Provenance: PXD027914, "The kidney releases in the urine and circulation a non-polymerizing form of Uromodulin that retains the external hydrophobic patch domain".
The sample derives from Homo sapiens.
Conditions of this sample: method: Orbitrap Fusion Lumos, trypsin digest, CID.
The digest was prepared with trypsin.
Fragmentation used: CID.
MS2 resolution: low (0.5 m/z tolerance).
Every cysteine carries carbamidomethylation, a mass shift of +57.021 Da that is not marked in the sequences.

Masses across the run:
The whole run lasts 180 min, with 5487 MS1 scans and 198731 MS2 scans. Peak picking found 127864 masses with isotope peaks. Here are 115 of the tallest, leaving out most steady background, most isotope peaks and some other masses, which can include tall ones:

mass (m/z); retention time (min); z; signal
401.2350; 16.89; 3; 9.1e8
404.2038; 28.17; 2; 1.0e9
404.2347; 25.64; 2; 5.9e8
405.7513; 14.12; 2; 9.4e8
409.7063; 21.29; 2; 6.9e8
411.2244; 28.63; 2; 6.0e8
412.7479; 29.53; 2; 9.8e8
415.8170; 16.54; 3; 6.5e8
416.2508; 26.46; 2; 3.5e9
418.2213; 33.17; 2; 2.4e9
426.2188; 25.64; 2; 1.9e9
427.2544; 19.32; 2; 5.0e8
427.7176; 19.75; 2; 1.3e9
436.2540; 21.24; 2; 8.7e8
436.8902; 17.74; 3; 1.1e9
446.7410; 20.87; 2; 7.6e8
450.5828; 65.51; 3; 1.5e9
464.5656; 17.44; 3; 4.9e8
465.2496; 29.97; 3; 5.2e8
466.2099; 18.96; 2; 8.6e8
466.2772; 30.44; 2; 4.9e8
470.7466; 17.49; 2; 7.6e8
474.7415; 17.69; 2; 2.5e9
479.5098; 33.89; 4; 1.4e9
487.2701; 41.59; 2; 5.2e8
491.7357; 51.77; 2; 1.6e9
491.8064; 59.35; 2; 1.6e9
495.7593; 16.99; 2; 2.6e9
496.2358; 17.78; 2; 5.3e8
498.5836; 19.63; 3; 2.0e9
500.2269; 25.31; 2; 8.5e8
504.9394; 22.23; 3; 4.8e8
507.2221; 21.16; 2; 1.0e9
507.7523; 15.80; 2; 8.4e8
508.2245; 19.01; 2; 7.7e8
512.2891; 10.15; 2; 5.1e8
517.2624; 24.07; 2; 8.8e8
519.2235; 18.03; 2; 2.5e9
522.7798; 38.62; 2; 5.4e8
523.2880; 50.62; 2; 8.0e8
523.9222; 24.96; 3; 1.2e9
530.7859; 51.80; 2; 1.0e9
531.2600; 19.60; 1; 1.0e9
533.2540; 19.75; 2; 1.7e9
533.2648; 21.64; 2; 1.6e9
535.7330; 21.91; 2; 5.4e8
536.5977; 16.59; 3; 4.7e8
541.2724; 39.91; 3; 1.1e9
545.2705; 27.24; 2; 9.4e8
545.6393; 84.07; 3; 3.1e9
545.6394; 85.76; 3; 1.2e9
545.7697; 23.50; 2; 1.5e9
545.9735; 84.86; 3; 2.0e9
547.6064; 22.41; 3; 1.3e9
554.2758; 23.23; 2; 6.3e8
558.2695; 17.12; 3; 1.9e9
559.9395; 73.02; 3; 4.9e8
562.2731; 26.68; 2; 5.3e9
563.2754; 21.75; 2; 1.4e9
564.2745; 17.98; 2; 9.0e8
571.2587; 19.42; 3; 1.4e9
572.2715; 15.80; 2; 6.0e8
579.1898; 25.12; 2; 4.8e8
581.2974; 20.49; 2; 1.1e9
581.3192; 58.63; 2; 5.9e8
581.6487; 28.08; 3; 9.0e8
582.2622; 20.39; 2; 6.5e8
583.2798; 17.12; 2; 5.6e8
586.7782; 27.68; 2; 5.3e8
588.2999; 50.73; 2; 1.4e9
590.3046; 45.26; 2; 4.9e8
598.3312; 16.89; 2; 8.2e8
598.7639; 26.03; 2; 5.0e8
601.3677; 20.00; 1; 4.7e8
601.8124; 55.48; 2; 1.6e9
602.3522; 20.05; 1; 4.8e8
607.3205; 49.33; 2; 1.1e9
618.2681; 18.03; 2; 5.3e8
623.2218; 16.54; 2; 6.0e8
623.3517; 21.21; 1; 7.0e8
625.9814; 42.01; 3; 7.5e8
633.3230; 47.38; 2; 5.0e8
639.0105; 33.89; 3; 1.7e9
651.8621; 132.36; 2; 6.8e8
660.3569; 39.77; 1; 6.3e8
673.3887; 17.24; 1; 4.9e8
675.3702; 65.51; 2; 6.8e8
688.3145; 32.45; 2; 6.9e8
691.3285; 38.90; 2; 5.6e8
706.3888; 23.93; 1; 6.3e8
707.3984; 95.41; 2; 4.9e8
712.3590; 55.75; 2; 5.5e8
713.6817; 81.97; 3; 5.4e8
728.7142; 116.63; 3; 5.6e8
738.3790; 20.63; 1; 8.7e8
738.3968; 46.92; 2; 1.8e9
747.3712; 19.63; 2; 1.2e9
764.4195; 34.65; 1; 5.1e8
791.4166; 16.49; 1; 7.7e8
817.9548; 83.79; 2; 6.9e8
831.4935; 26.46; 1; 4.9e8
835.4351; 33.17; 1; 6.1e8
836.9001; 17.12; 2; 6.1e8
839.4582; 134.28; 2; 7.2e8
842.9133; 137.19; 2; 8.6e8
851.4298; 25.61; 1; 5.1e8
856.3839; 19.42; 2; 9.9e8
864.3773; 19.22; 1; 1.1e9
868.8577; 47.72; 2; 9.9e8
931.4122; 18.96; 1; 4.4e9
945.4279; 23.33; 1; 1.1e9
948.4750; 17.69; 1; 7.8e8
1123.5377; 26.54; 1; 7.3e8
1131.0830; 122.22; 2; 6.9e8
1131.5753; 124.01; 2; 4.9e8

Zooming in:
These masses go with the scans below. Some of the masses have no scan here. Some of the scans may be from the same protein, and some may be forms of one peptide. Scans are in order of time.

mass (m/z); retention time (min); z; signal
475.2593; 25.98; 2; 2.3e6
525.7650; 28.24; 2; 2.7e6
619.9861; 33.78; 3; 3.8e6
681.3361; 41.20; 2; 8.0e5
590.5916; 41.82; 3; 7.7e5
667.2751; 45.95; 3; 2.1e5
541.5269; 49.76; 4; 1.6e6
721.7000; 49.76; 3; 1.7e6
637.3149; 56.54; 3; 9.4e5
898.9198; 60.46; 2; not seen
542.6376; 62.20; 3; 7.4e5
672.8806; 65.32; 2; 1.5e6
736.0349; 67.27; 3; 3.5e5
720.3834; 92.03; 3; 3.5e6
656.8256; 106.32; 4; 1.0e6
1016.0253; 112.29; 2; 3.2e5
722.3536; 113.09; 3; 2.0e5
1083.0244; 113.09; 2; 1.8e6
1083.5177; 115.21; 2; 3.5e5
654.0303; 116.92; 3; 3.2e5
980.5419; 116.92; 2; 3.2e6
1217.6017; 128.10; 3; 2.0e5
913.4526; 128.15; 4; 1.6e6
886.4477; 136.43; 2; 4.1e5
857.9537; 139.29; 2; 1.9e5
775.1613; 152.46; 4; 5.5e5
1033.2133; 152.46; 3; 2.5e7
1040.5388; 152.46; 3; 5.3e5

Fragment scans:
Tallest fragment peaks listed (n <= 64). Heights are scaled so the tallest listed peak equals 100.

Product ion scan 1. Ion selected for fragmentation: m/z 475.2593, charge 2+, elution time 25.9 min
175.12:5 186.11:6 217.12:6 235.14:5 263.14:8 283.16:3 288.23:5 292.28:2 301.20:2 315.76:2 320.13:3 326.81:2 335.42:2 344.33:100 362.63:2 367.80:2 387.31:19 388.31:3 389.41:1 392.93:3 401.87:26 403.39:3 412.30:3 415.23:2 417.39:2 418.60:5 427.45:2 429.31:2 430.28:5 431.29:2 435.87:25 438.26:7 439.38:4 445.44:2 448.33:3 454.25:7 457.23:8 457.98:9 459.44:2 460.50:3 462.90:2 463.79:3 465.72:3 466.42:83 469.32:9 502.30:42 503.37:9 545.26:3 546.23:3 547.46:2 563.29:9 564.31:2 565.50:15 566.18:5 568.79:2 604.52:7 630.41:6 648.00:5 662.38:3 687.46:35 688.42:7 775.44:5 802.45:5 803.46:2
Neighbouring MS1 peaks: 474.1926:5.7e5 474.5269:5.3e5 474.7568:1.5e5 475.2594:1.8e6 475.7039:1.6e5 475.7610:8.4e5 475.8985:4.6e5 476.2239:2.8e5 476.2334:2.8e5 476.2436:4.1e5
Plausible peptides:
* FDGKDVLR: 99%
Labelled peaks: 175.12: y1 | 235.14: a2 | 263.14: b2 | 288.23: y2 | 315.76: y5^2+ | 320.13: b3 | 344.33: y6^2+ | 387.31: y3 | 388.31: y3 isotope | 401.87: y7^2+ | 430.28: b4-18 | 448.33: b4 | 466.42: precursor-18^2+ | 502.30: y4 | 503.37: y4 isotope | 545.26: b5-18 | 546.23: b5-17 | 563.29: b5 | 564.31: b5 isotope | 630.41: y5 | 662.38: b6 | 687.46: y6 | 688.42: y6 isotope | 775.44: b7 | 802.45: y7 | 803.46: y7 isotope

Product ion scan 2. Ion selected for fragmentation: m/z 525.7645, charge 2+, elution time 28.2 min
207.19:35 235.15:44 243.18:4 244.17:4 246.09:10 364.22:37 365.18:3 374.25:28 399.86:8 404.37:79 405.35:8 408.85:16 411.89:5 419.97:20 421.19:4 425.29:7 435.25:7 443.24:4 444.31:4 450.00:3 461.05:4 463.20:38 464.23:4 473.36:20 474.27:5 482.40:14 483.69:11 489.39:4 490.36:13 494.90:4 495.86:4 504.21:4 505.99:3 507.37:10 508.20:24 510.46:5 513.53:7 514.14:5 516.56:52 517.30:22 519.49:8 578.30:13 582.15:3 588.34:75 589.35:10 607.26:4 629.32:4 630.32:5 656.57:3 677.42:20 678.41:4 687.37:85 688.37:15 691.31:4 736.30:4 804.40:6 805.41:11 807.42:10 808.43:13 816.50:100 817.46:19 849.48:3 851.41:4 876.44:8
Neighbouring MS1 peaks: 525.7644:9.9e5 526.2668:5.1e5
Plausible peptides:
* AYEVDVQAR: 99%
Labelled peaks: 207.19: a2 | 235.15: b2 | 246.09: y2 | 364.22: b3 | 365.18: b3 isotope | 374.25: y3 | 408.85: y7^2+ | 435.25: a4 | 463.20: b4 | 464.23: b4 isotope | 473.36: y4 | 474.27: y4 isotope | 490.36: y8^2+ | 516.56: precursor-18^2+ | 578.30: b5 | 588.34: y5 | 589.35: y5 isotope | 677.42: b6 | 678.41: b6 isotope | 687.37: y6 | 688.37: y6 isotope | 805.41: b7 | 816.50: y7 | 817.46: y7 isotope | 876.44: b8

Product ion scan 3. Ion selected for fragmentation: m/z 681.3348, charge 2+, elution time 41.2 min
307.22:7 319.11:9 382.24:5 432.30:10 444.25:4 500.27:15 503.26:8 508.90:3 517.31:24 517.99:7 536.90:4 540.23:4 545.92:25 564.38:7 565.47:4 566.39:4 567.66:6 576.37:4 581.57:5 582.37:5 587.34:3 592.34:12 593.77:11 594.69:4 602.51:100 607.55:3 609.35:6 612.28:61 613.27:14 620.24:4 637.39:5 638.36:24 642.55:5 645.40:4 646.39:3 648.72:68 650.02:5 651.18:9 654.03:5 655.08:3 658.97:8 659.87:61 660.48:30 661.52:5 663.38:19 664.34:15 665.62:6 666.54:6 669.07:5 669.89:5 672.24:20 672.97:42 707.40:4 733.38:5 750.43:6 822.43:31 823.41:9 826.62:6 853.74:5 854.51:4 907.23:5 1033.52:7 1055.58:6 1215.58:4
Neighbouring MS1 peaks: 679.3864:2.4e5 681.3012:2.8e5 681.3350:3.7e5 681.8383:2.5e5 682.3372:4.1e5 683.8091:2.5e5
Plausible peptides:
* [Carbamyl]-DLGPNPIPAHCK: 80%
* another sequence or form: 20%
Labelled peaks: 307.22: y2 | 444.25: y3 | 517.31: y9^2+ | 540.23: b5 | 545.92: y10^2+ | 602.51: y11^2+ | 609.35: a6 | 612.28: y5 | 613.27: y5 isotope | 620.24: b6-17 | 637.39: b6 | 672.24: precursor-18^2+ | 707.40: y6-18 | 733.38: b7-17 | 750.43: b7 | 822.43: y7 | 823.41: y7 isotope | 1033.52: y9 | 1055.58: b10 | 1215.58: b11

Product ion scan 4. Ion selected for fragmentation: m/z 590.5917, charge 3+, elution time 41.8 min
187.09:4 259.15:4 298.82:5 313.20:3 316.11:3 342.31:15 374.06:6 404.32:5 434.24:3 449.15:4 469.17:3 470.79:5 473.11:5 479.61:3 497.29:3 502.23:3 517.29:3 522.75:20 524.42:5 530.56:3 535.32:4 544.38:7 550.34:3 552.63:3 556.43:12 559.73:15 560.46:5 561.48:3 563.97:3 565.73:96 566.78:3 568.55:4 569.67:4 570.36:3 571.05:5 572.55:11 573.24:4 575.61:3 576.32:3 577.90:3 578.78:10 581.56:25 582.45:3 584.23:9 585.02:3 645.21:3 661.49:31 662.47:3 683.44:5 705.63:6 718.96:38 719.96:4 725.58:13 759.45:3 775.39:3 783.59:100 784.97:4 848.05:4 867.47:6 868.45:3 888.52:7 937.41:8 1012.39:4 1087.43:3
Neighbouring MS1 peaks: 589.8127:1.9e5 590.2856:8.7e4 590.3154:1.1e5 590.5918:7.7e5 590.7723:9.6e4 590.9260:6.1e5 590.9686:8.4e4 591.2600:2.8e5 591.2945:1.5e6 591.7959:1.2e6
Plausible peptides:
* RDPQVSPMHCLDEEG: 99%
Labelled peaks: 187.09: y2-18 | 316.11: y3-18 | 342.31: b6^2+ | 449.15: y4 | 497.29: b4 | 522.75: b13^3+ | 559.73: b14-18^3+ | 565.73: b14^3+ | 578.78: y10-18^2+ | 661.49: b11^2+ | 683.44: b6 | 718.96: b12^2+ | 783.59: b13^2+ | 848.05: b14^2+ | 1087.43: y9

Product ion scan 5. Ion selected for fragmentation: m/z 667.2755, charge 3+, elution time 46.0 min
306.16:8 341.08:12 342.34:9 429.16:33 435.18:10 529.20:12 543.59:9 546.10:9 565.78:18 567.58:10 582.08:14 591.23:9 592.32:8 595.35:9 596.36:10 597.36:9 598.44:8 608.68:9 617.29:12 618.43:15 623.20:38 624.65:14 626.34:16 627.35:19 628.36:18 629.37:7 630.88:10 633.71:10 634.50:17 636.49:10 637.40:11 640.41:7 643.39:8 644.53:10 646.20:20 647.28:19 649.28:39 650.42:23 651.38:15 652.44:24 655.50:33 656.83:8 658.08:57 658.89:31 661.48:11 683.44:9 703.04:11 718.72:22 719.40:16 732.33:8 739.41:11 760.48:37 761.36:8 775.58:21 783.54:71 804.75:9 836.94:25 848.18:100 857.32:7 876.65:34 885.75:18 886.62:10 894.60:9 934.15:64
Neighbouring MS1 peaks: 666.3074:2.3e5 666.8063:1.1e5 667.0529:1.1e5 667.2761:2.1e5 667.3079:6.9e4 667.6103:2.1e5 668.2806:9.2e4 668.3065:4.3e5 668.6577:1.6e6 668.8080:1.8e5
Against scan 4, the neutral mass is about 230.05 Da heavier. Recurring here: scan 4's b6, b6^2+, b13^2+ and b14^2+.
Plausible peptides:
* RDPQVSPMHCLDEEGDD: 99%
Labelled peaks: 306.16: y3 | 342.34: b6^2+ | 435.18: y4 | 596.36: b5 | 623.20: b16^3+ | 683.44: b6 | 703.04: y12^2+ | 783.54: b13^2+ | 848.18: b14^2+ | 876.65: b15^2+ | 934.15: b16^2+

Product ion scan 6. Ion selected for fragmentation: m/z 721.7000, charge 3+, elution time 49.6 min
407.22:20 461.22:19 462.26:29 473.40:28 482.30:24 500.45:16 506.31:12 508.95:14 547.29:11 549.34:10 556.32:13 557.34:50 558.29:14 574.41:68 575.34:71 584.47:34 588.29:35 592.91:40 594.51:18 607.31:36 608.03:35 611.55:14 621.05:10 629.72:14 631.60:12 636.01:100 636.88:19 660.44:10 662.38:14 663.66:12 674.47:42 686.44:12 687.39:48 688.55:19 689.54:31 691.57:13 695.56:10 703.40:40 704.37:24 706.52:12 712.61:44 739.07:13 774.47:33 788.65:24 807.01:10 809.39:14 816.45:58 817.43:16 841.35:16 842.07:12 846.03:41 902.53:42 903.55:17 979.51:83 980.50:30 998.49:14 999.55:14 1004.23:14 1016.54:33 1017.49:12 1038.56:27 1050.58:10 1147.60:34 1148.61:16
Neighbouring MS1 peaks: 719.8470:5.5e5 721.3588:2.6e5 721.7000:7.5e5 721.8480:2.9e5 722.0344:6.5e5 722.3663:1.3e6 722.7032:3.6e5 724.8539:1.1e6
Against scan 2, the neutral mass is about 1112.56 Da heavier. Recurring here: that scan's y4, y5, y6 and y7.
Plausible peptides:
* RPLDYEKNPAYEVDVQAR: 99%
Labelled peaks: 473.40: y4 | 482.30: b4 | 508.95: b8^2+ | 557.34: b9^2+ | 574.41: y10^2+ | 588.29: y5 | 592.91: b10^2+ | 674.47: b11^2+ | 687.39: y6 | 688.55: y6 isotope | 695.56: y12^2+ | 739.07: b12^2+ | 774.47: b6 | 788.65: b13^2+ | 816.45: y7 | 817.43: y7 isotope | 841.35: y14^2+ | 846.03: b14^2+ | 902.53: b7 | 903.55: b7 isotope | 979.51: y8 | 980.50: y8 isotope | 998.49: b8-18 | 999.55: b8-17 | 1004.23: y17^2+ | 1016.54: b8 | 1017.49: b8 isotope | 1050.58: y9 | 1147.60: y10 | 1148.61: y10 isotope

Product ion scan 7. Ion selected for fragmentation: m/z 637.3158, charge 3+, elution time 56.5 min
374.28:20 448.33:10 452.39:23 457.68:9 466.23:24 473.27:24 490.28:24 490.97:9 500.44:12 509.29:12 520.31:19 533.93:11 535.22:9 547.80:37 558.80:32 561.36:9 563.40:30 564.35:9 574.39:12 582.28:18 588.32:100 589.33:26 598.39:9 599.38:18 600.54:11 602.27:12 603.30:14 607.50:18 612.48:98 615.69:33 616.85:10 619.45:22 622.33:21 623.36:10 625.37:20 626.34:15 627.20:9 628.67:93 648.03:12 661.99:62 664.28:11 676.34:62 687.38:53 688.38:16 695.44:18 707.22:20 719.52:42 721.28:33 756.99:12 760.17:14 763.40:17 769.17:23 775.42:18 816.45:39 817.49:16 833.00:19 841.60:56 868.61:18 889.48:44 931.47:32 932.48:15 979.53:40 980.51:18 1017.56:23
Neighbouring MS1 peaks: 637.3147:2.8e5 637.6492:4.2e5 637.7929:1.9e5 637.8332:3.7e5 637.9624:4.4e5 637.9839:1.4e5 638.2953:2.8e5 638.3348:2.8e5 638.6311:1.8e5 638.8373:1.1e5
Against scan 6, this peptide measures about 253.15 Da lighter. Shared peaks include that scan's y4, y5, y6, y7, y8, y10^2+, y12^2+ and y14^2+. Shifted by that mass, divided by the ion's charge: that scan's b8 to 763.40 (b6 here), b10^2+ to 466.23 (b8^2+ here), b11^2+ to 547.80 (b9^2+ here), b12^2+ to 612.48 (b10^2+ here), b13^2+ to 661.99 (b11^2+ here).
Plausible peptides:
* LDYEKNPAYEVDVQAR: 99%
Labelled peaks: 374.28: y3 | 466.23: b8^2+ | 473.27: y4 | 490.28: y8^2+ | 547.80: b9^2+ | 574.39: y10^2+ | 588.32: y5 | 589.33: y5 isotope | 612.48: b10^2+ | 661.99: b11^2+ | 687.38: y6 | 688.38: y6 isotope | 695.44: y12^2+ | 719.52: b12^2+ | 760.17: y13^2+ or b13-18^2+ | 763.40: b6 | 769.17: b13^2+ | 816.45: y7 | 817.49: y7 isotope | 841.60: y14^2+ | 868.61: b15^2+ | 931.47: b8 | 932.48: b8 isotope | 979.53: y8 | 980.51: y8 isotope

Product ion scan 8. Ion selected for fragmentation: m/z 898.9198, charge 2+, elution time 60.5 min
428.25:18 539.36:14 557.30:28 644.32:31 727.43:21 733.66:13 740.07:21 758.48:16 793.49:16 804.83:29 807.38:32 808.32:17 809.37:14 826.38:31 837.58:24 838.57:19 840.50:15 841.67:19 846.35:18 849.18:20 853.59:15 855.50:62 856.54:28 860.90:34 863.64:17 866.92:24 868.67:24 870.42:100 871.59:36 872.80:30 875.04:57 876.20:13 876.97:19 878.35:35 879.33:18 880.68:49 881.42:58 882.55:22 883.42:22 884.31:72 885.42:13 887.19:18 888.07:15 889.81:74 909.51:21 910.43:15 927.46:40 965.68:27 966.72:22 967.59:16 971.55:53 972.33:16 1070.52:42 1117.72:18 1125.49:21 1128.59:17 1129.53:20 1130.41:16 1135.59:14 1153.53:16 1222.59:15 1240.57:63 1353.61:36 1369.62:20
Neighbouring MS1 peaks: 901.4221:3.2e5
Plausible peptides:
* GSSVILN[Deamidated]CSAYSEPSPK: 98%
Labelled peaks: 428.25: y4 | 539.36: b6-18 | 557.30: y5 or b6 | 644.32: y6 | 807.38: y7 | 808.32: y7 isotope | 870.42: y16^2+ | 878.35: y8 | 879.33: y8 isotope | 889.81: precursor-18^2+ | 1125.49: y10 | 1135.59: b11-18 | 1153.53: b11 | 1222.59: b12-18 | 1240.57: y11 | 1353.61: y12 | 1369.62: b13

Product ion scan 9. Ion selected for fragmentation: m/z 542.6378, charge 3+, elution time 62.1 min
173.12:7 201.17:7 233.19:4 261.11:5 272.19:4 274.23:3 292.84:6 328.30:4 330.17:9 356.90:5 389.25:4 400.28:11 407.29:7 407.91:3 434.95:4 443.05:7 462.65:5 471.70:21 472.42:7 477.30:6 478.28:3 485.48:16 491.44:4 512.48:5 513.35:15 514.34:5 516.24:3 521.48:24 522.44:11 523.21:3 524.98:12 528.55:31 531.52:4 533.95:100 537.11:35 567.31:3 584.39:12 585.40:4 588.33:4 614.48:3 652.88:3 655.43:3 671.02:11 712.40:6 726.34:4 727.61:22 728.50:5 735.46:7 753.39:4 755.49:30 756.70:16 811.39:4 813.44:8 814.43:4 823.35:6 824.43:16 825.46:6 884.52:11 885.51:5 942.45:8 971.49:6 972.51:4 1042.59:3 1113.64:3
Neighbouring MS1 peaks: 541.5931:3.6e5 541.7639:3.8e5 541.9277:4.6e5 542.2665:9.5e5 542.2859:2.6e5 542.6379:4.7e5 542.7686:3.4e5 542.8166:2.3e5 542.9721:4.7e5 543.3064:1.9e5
Plausible peptides:
* [Carbamyl]-ELLREETGAALKPR: 90%
Labelled peaks: 173.12: b1 | 272.19: y2 | 356.90: y7^2+ | 400.28: y3 | 471.70: y9^2+ | 485.48: y13^3+ | 513.35: y4 | 514.34: y4 isotope | 584.39: y5 | 585.40: y5 isotope | 655.43: y6 | 671.02: y12^2+ | 712.40: y7 | 727.61: y13^2+ | 942.45: y9 | 971.49: b8 | 972.51: b8 isotope | 1042.59: b9 | 1113.64: b10

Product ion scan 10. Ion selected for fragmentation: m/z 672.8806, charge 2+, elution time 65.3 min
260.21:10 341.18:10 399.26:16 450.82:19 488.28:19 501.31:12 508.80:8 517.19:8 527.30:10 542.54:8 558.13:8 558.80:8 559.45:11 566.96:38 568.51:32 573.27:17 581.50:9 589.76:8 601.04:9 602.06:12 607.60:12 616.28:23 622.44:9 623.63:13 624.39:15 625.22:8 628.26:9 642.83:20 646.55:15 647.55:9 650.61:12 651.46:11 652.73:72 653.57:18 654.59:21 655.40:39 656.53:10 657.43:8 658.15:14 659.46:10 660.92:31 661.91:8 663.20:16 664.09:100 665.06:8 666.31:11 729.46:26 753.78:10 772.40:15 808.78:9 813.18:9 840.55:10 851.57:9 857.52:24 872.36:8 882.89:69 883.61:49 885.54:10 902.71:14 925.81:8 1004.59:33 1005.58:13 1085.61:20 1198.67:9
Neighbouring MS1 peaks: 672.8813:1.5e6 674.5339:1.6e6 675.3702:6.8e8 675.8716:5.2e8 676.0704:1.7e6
Plausible peptides:
* PDKFQGVIAELK: 99%
Labelled peaks: 260.21: y2 | 341.18: b3 | 488.28: b4 | 566.96: y10^2+ | 573.27: y5 | 616.28: b5 | 624.39: y11^2+ | 655.40: b6-18 or y6-17 | 664.09: precursor-18^2+ | 729.46: y7 | 772.40: b7 | 857.52: y8 | 885.54: b8 | 1004.59: y9 | 1005.58: y9 isotope | 1085.61: b10 | 1198.67: b11

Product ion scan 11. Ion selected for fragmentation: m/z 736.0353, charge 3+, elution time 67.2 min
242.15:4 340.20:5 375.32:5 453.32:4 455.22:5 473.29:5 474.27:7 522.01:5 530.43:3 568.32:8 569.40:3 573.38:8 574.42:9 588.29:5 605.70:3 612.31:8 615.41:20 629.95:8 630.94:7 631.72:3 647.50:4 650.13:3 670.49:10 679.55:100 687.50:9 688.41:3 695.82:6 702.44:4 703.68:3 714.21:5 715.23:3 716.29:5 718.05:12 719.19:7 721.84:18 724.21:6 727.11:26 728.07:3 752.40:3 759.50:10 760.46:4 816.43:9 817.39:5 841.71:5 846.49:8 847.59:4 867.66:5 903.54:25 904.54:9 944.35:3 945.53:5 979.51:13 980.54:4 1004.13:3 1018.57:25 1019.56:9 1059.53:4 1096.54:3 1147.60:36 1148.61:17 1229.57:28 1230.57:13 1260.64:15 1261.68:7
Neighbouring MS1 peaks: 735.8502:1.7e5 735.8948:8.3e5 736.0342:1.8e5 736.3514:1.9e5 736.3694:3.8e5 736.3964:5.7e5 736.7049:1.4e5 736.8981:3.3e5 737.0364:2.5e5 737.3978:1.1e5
Relative to scan 6, the neutral mass is about 43.01 Da heavier. The peaks in common include that scan's y5, y6, y7, y8, y10, y10^2+, y14^2+ and y17^2+. Shifted by that mass, divided by the ion's charge: that scan's b7 to 945.53, b8 to 1059.53, b8^2+ to 530.43, b14^2+ to 867.66.
Plausible peptides:
* [Carbamyl]-RPLDYEKNPAYEVDVQAR: 80%
* another sequence or form: 20%
Labelled peaks: 530.43: b8^2+ | 574.42: y10^2+ | 588.29: y5 | 670.49: b5-18 or y6-17 | 687.50: y6 | 816.43: y7 | 841.71: y14^2+ | 867.66: b14^2+ | 945.53: b7 | 979.51: y8 | 980.54: y8 isotope | 1004.13: y17^2+ | 1059.53: b8 | 1147.60: y10 | 1148.61: y10 isotope

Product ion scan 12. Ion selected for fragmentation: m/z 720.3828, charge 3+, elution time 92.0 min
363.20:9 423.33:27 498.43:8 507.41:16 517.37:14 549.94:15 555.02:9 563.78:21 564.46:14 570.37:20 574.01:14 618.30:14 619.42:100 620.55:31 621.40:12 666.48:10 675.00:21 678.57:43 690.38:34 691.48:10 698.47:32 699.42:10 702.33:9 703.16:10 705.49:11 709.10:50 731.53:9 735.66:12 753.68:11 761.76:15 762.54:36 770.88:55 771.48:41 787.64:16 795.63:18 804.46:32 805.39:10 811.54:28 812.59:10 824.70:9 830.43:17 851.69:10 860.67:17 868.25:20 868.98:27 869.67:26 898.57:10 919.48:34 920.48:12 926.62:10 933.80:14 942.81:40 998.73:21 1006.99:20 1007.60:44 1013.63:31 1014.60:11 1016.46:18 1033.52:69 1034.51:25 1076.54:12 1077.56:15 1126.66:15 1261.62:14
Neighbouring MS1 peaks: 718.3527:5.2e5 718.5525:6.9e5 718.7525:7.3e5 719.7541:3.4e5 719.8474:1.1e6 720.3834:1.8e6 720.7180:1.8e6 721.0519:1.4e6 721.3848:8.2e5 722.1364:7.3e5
Plausible peptides:
* KQLSIQISDINDNAPVFEK: 99%
Labelled peaks: 423.33: y3 | 498.43: b9-18^2+ | 507.41: b9^2+ | 517.37: y9^2+ | 555.02: b10-18^2+ | 563.78: b10^2+ | 570.37: b5 | 574.01: y10^2+ | 619.42: y5 | 620.55: y5 isotope | 675.00: y12^2+ | 678.57: b12^2+ | 690.38: y6 | 691.48: y6 isotope | 698.47: b6 | 699.42: b6 isotope | 731.53: y13^2+ | 735.66: b13^2+ | 770.88: b14^2+ | 795.63: y14^2+ | 804.46: y7 | 805.39: y7 isotope | 811.54: b7 | 812.59: b7 isotope | 868.98: b16^2+ | 898.57: b8 | 919.48: y8 | 920.48: y8 isotope | 942.81: b17^2+ | 1006.99: b18^2+ or y18-18^2+ | 1013.63: b9 | 1014.60: b9 isotope | 1016.46: y9-17 or y18^2+ | 1033.52: y9 | 1034.51: y9 isotope | 1126.66: b10 | 1261.62: y11

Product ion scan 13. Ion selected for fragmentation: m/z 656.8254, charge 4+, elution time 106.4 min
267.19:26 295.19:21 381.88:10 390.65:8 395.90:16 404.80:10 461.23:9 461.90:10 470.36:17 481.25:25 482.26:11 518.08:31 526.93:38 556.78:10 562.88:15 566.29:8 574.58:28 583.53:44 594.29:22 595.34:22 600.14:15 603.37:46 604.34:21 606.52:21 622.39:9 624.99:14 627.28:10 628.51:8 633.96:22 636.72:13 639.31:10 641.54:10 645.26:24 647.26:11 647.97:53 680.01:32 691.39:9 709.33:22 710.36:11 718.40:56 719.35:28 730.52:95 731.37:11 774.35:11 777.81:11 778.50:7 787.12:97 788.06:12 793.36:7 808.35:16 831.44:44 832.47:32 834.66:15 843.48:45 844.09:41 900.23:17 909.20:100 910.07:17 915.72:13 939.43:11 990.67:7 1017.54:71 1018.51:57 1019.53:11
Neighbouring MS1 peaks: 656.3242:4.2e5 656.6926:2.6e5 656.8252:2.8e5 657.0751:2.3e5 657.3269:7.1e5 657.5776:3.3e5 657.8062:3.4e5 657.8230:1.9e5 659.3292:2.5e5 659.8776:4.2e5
Plausible peptides:
* RTN[Deamidated]GNTYMLLTN[Deamidated]ATLDREQWPK: 60%
* RTNGN[Deamidated]TYMLLTN[Deamidated]ATLDREQWPK: 10%
* RTN[Deamidated]GNTYMLLTNATLDREQ[Deamidated]WPK: 10%
* another sequence or form: 20%
Positional isomers that this scan does not fully resolve.
Labelled peaks (top candidate): 404.80: b7^2+ | 470.36: b8^2+ | 526.93: b9^2+ | 562.88: y14^3+ | 583.53: b10^2+ | 606.52: y15^3+ | 622.39: y10^2+ | 624.99: b11-18^2+ | 627.28: b6-18 | 633.96: b11^2+ | 645.26: b6 | 680.01: y11^2+ | 691.39: b12^2+ | 730.52: y12^2+ | 787.12: y13^2+ | 808.35: b7 | 843.48: y6 | 909.20: y15^2+ | 939.43: b8 | 990.67: y16^2+

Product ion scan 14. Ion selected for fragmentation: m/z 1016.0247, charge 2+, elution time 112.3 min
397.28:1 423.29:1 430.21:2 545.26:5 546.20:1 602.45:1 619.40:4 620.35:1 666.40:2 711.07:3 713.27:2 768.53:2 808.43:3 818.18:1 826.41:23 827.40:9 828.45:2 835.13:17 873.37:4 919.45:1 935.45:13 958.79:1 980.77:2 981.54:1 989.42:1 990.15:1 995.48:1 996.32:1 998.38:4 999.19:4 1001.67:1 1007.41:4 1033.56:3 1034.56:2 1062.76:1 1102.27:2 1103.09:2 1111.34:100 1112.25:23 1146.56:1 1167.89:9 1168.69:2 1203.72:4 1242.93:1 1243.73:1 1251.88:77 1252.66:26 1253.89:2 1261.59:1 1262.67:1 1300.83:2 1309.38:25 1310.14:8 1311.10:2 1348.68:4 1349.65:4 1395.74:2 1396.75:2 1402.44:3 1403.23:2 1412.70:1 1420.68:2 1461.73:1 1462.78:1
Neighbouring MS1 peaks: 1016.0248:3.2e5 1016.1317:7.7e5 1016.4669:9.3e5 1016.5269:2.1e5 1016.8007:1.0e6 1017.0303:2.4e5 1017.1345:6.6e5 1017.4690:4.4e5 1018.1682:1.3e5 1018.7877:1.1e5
Plausible peptides:
* QLSIQISDINDNAPVFEK: 90%
Labelled peaks: 619.40: y5 | 620.35: y5 isotope | 1033.56: y9 | 1034.56: y9 isotope | 1348.68: y12 | 1349.65: y12 isotope | 1395.74: b13-17 | 1396.75: b13-17 isotope

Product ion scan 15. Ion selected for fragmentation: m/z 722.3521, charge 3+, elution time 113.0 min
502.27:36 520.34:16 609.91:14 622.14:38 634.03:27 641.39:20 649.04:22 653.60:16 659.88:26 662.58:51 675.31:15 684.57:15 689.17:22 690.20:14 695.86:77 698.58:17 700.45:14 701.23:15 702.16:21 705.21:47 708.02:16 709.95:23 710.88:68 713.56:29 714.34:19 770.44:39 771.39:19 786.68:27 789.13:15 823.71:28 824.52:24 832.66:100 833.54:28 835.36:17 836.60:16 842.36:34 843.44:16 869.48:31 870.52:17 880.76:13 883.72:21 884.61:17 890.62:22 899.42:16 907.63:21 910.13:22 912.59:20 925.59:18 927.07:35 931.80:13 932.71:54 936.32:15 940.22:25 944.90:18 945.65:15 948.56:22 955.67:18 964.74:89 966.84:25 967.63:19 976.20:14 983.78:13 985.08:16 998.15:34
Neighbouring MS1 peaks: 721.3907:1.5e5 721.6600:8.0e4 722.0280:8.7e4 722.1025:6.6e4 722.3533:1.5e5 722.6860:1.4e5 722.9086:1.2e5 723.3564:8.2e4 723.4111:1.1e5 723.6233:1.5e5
Plausible peptides:
* LTATDPDQGPNGEVEFFLSK: 99%
Labelled peaks: 502.27: b5 | 634.03: y11^2+ | 641.39: y5 | 649.04: b13^2+ | 662.58: y12^2+ | 698.58: b14^2+ | 770.44: y6 | 771.39: y6 isotope | 832.66: y15^2+ | 842.36: b8 | 843.44: b8 isotope | 869.48: y7 | 870.52: y7 isotope | 899.42: b9 | 910.13: b17^2+ | 976.20: y18^2+

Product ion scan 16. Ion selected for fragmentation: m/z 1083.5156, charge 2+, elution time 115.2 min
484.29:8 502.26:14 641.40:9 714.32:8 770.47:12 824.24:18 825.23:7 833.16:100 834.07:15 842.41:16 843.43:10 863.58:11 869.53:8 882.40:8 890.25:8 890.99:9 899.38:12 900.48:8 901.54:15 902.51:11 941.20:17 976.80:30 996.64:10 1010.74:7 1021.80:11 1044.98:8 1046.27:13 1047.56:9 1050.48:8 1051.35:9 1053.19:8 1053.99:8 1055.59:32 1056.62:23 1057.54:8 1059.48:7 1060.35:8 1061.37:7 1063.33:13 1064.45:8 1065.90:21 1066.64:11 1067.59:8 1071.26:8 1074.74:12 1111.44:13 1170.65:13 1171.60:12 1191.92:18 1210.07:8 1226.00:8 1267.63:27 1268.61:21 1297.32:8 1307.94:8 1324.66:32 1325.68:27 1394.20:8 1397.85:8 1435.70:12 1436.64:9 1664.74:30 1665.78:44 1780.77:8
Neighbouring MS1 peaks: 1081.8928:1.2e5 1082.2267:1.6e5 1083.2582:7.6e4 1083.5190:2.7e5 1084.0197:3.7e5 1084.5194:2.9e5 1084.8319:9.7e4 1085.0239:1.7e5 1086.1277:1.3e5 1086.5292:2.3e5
Compared with scan 15, the neutral mass is about 0.98 Da heavier. Shared peaks include scan 15's b5, b8, b9, y5, y6, y7 and y15^2+.
Plausible peptides:
* LTATDPDQGPN[Deamidated]GEVEFFLSK: 98%
Labelled peaks: 484.29: b5-18 | 502.26: b5 | 641.40: y5 | 714.32: b7 | 770.47: y6 | 833.16: y15^2+ | 842.41: b8 | 843.43: b8 isotope | 869.53: y7 | 882.40: b9-17 | 899.38: b9 | 900.48: b9 isotope | 941.20: y17^2+ | 976.80: y18^2+ | 1055.59: y9 | 1056.62: y9 isotope | 1074.74: precursor-18^2+ | 1111.44: b11 | 1170.65: y10 | 1171.60: y10 isotope | 1267.63: y11 | 1268.61: y11 isotope | 1324.66: y12 | 1325.68: y12 isotope | 1435.70: y13-17 | 1436.64: y13-17 isotope | 1664.74: y15

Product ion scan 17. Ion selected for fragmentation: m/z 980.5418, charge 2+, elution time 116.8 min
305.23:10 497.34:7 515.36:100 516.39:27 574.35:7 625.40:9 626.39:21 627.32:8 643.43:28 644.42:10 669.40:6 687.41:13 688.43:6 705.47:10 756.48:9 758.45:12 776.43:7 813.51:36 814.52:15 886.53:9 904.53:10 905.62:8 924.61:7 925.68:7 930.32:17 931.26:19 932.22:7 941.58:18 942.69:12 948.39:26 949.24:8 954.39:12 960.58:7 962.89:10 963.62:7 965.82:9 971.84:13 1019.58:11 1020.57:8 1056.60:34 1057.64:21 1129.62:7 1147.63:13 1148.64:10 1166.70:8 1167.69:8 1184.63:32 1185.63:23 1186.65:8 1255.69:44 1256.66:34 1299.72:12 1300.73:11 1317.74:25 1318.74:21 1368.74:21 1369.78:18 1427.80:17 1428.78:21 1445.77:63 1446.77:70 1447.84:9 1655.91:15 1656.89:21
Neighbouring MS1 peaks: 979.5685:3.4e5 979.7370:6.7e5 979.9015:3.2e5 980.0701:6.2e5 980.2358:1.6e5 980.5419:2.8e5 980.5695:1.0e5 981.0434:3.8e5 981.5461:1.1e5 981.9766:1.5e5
Plausible peptides:
* YTLTLLAQDQGLQPLSAK: 99%
Labelled peaks: 305.23: y3 | 497.34: y5-18 | 515.36: y5 | 516.39: y5 isotope | 574.35: b5-18 | 625.40: y6-18 | 626.39: y6-17 | 627.32: y6-17 isotope | 643.43: y6 | 644.42: y6 isotope | 687.41: b6-18 | 705.47: b6 | 756.48: y7 | 758.45: b7-18 | 776.43: b7 | 813.51: y8 | 814.52: y8 isotope | 886.53: b8-18 | 904.53: b8 | 924.61: y9-17 | 941.58: y9 | 942.69: y9 isotope | 971.84: precursor-18^2+ | 1019.58: b9 | 1020.57: b9 isotope | 1056.60: y10 | 1057.64: y10 isotope | 1129.62: b10-18 | 1147.63: b10 | 1148.64: b10 isotope | 1166.70: y11-18 | 1184.63: y11 | 1185.63: y11 isotope | 1255.69: y12 | 1256.66: y12 isotope | 1299.72: b12-18 | 1317.74: b12 | 1318.74: b12 isotope | 1368.74: y13 | 1369.78: y13 isotope | 1427.80: b13-18 | 1428.78: b13-17 | 1445.77: b13 | 1446.77: b13 isotope | 1655.91: b15

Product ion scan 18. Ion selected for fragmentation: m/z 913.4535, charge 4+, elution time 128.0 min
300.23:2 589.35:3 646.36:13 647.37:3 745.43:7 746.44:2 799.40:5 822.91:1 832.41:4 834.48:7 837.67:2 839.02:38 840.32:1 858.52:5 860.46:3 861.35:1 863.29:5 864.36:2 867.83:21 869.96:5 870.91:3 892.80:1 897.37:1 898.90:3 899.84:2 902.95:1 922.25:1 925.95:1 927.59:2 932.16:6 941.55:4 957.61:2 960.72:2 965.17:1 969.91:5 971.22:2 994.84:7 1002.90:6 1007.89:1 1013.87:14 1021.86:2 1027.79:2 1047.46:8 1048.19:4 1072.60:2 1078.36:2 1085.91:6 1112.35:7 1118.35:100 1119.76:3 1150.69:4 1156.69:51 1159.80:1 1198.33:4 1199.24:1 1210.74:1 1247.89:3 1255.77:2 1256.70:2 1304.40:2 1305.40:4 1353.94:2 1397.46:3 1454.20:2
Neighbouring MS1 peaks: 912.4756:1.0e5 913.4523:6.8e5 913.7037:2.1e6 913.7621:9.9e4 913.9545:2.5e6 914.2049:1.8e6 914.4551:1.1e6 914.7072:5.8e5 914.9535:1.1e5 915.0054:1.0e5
Plausible peptides:
* ALDPDTGPNTLHTYTLSPSEHFALDVIVGPDETK: 99%
Labelled peaks: 589.35: y5 | 646.36: y6 | 647.37: y6 isotope | 745.43: y7 | 746.44: y7 isotope | 858.52: y8 | 971.22: y18^2+ | 1013.87: y28^3+ | 1072.60: y10 | 1118.35: y31^3+ | 1156.69: y32^3+ | 1198.33: b22^2+ | 1256.70: y12 | 1397.46: b26^2+

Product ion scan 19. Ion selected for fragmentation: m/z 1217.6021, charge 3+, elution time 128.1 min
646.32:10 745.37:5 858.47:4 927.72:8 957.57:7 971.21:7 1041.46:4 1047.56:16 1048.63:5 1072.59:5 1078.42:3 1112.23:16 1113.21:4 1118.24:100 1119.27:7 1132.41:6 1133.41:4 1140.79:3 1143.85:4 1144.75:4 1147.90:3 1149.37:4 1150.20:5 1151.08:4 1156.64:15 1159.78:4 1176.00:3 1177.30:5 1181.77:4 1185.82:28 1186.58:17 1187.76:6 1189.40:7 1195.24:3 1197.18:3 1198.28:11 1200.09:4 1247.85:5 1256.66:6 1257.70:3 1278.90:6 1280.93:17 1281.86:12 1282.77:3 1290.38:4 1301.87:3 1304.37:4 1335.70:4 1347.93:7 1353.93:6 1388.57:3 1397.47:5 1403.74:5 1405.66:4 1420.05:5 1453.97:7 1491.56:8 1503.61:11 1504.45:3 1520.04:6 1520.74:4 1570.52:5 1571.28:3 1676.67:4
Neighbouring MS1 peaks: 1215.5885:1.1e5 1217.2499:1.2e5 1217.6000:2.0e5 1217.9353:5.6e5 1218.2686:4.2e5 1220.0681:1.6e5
The same neutral mass as scan 18, at another charge and at about the same time. Shared peaks include scan 18's y6, y7, y8, y10, y12, y18^2+, y31^3+ and y32^3+.
Plausible peptides:
* ALDPDTGPNTLHTYTLSPSEHFALDVIVGPDETK: 99%
Labelled peaks: 646.32: y6 | 745.37: y7 | 858.47: y8 | 927.72: y17^2+ | 957.57: y9 | 971.21: y18^2+ | 1072.59: y10 | 1112.23: y31-18^3+ or y31-17^3+ | 1118.24: y31^3+ | 1156.64: y32^3+ | 1159.78: y21^2+ | 1185.82: y11 | 1198.28: b22^2+ | 1256.66: y12 | 1257.70: y12 isotope | 1278.90: y23^2+ | 1290.38: b24^2+ | 1403.74: y13 | 1453.97: b27^2+ | 1491.56: y27^2+ | 1503.61: b28^2+ | 1570.52: y29^2+

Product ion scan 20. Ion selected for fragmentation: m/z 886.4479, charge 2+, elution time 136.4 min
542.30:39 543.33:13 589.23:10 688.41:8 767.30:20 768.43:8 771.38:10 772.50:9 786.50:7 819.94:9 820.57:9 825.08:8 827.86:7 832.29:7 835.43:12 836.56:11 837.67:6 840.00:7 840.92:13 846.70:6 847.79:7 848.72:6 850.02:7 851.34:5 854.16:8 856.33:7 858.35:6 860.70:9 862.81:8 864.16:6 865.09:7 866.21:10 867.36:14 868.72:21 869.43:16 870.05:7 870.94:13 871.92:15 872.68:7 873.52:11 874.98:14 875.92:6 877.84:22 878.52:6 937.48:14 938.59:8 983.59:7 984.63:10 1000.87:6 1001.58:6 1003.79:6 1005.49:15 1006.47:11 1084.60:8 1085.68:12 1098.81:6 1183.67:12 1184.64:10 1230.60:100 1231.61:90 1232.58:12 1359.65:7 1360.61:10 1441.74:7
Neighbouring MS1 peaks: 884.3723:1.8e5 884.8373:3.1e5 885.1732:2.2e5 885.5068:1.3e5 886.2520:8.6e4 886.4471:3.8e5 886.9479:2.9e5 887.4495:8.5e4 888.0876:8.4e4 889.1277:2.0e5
Plausible peptides:
* GLELEPGAGLFVAQAGGAD: 75%
* another sequence or form: 25%
Labelled peaks: 542.30: b5 | 543.33: b5 isotope | 589.23: y7 | 688.41: y8 | 767.30: b8 | 768.43: b8 isotope | 835.43: y9 | 937.48: b10 | 938.59: b10 isotope | 1005.49: y11 | 1006.47: y11 isotope | 1084.60: b11 | 1183.67: b12 | 1184.64: b12 isotope | 1230.60: y14 | 1231.61: y14 isotope | 1359.65: y15

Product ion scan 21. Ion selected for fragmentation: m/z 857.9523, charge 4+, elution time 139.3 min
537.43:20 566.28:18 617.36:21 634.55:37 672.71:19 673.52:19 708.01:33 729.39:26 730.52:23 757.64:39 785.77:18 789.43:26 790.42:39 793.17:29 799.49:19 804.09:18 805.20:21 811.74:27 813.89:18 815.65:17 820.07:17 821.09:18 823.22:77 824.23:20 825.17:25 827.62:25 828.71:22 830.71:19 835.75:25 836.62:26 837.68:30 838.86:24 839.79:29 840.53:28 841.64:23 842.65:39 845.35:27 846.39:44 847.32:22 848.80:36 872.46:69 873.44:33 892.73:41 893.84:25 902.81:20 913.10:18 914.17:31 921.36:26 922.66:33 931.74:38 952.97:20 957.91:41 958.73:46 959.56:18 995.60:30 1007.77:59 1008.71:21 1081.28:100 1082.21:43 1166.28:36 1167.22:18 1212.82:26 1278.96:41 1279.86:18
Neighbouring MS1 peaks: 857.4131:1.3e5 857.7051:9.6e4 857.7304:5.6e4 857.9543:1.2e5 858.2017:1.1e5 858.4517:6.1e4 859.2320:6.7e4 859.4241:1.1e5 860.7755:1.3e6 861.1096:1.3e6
Plausible peptides:
* SSRGLELEPGAGLFVAQAGGADPDKFQGVIAELK at M+1: 90%
Labelled peaks: 634.55: b13^2+ | 708.01: b14^2+ | 729.39: y7 | 757.64: b15^2+ | 793.17: b16^2+ | 840.53: y8-17 | 872.46: b8 | 873.44: b8 isotope | 892.73: b18^2+ | 921.36: b19^2+ | 922.66: y18^2+ | 957.91: y19^2+ | 1007.77: y20^2+ | 1081.28: y21^2+ | 1166.28: y23^2+ | 1212.82: b25^2+ | 1278.96: y26^2+

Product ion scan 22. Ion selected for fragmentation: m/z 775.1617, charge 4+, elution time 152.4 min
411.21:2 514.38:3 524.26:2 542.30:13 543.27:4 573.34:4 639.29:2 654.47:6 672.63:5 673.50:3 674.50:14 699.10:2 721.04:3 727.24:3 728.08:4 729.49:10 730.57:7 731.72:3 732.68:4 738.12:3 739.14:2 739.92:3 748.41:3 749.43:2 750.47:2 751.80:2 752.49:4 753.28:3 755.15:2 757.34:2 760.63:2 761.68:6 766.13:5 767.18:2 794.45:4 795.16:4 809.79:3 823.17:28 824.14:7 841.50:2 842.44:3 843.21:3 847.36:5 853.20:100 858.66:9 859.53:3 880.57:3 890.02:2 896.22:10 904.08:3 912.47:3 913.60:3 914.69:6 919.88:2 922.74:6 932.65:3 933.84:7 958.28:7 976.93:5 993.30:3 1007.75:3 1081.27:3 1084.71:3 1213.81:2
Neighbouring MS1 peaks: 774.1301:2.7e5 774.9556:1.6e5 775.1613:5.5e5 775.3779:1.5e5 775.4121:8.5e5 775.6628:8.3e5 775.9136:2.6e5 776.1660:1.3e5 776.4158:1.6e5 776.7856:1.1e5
Plausible peptides:
* GLELEPGAGLFVAQAGGADPDKFQGVIAELK: 99%
Labelled peaks: 542.30: b5 | 543.27: b5 isotope | 573.34: y5 | 654.47: y6-18 | 729.49: y7 | 794.45: y15^2+ | 823.17: y16^2+ | 853.20: y26^3+ | 858.66: y17^2+ | 896.22: y27^3+ | 1081.27: y21^2+ | 1084.71: b11

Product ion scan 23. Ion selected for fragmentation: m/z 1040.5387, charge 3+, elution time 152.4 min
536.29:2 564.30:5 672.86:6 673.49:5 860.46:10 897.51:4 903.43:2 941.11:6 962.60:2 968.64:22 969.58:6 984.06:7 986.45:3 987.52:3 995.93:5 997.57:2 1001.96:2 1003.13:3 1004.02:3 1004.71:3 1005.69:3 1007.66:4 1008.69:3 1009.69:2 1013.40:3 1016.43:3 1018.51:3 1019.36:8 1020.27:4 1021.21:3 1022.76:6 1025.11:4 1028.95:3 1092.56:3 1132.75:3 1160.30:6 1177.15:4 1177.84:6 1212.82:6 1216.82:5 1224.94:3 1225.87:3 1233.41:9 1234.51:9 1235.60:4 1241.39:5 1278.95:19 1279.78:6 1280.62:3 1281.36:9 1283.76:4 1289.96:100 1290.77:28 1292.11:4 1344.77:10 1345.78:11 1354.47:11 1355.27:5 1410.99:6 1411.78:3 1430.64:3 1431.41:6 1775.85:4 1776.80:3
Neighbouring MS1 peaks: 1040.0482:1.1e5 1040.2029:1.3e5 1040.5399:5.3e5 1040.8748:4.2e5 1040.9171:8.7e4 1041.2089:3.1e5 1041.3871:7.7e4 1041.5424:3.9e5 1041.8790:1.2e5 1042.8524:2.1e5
Plausible peptides: no reliable match

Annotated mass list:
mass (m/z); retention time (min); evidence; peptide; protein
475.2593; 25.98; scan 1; FDGKDVLR; COL18A1
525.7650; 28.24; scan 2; AYEVDVQAR; PCDH12
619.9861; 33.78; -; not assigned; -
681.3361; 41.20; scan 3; [Carbamyl]-DLGPNPIPAHCK (uncertain); PCDH12 (or a close relative), if the peptide is right
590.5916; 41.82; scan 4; RDPQVSPMHCLDEEG; COL18A1
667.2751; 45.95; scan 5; RDPQVSPMHCLDEEGDD; COL18A1
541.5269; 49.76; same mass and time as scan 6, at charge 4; RPLDYEKNPAYEVDVQAR; PCDH12
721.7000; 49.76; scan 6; RPLDYEKNPAYEVDVQAR; PCDH12
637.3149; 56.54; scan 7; LDYEKNPAYEVDVQAR; PCDH12
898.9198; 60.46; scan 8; GSSVILN[Deamidated]CSAYSEPSPK; NEO1
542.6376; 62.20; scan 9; [Carbamyl]-ELLREETGAALKPR; COL18A1
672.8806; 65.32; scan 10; PDKFQGVIAELK; COL18A1
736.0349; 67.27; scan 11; [Carbamyl]-RPLDYEKNPAYEVDVQAR (uncertain); PCDH12, if the peptide is right
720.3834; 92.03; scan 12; KQLSIQISDINDNAPVFEK; PCDH12
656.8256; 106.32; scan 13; RTN[Deamidated]GNTYMLLTN[Deamidated]ATLDREQWPK (site uncertain); PCDH12
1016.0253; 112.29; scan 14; QLSIQISDINDNAPVFEK; PCDH12
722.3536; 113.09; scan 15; LTATDPDQGPNGEVEFFLSK; PCDH12
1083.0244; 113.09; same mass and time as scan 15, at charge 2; LTATDPDQGPNGEVEFFLSK; PCDH12
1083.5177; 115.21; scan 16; LTATDPDQGPN[Deamidated]GEVEFFLSK; PCDH12
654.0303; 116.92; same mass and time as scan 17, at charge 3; YTLTLLAQDQGLQPLSAK; PCDH12
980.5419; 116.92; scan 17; YTLTLLAQDQGLQPLSAK; PCDH12
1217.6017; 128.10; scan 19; ALDPDTGPNTLHTYTLSPSEHFALDVIVGPDETK; PCDH12
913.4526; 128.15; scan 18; ALDPDTGPNTLHTYTLSPSEHFALDVIVGPDETK; PCDH12
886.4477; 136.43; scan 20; GLELEPGAGLFVAQAGGAD (uncertain); COL18A1, if the peptide is right
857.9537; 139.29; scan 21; SSRGLELEPGAGLFVAQAGGADPDKFQGVIAELK at M+1; COL18A1
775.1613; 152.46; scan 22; GLELEPGAGLFVAQAGGADPDKFQGVIAELK; COL18A1
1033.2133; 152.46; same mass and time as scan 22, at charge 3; GLELEPGAGLFVAQAGGADPDKFQGVIAELK; COL18A1
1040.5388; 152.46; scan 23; not assigned; -

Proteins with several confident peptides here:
- Scans 1, 4, 5, 9, 10, 21 and 22: 7 peptides of Collagen alpha-1(XVIII) chain (COL18A1, P39060). These scans cover residues 606-639, 642-658, 675-688 and 1674-1681 of its 1754 residues. Scan 20 may belong here too.
- Scans 2, 6, 7, 12, 13, 14, 15, 16, 17, 18 and 19: 9 peptides of Protocadherin-12 (PCDH12, Q9NPG4). These scans cover residues 159-192, 266-285, 308-325 and 404-462 of its 1184 residues. Scans 3 and 11 may belong here too.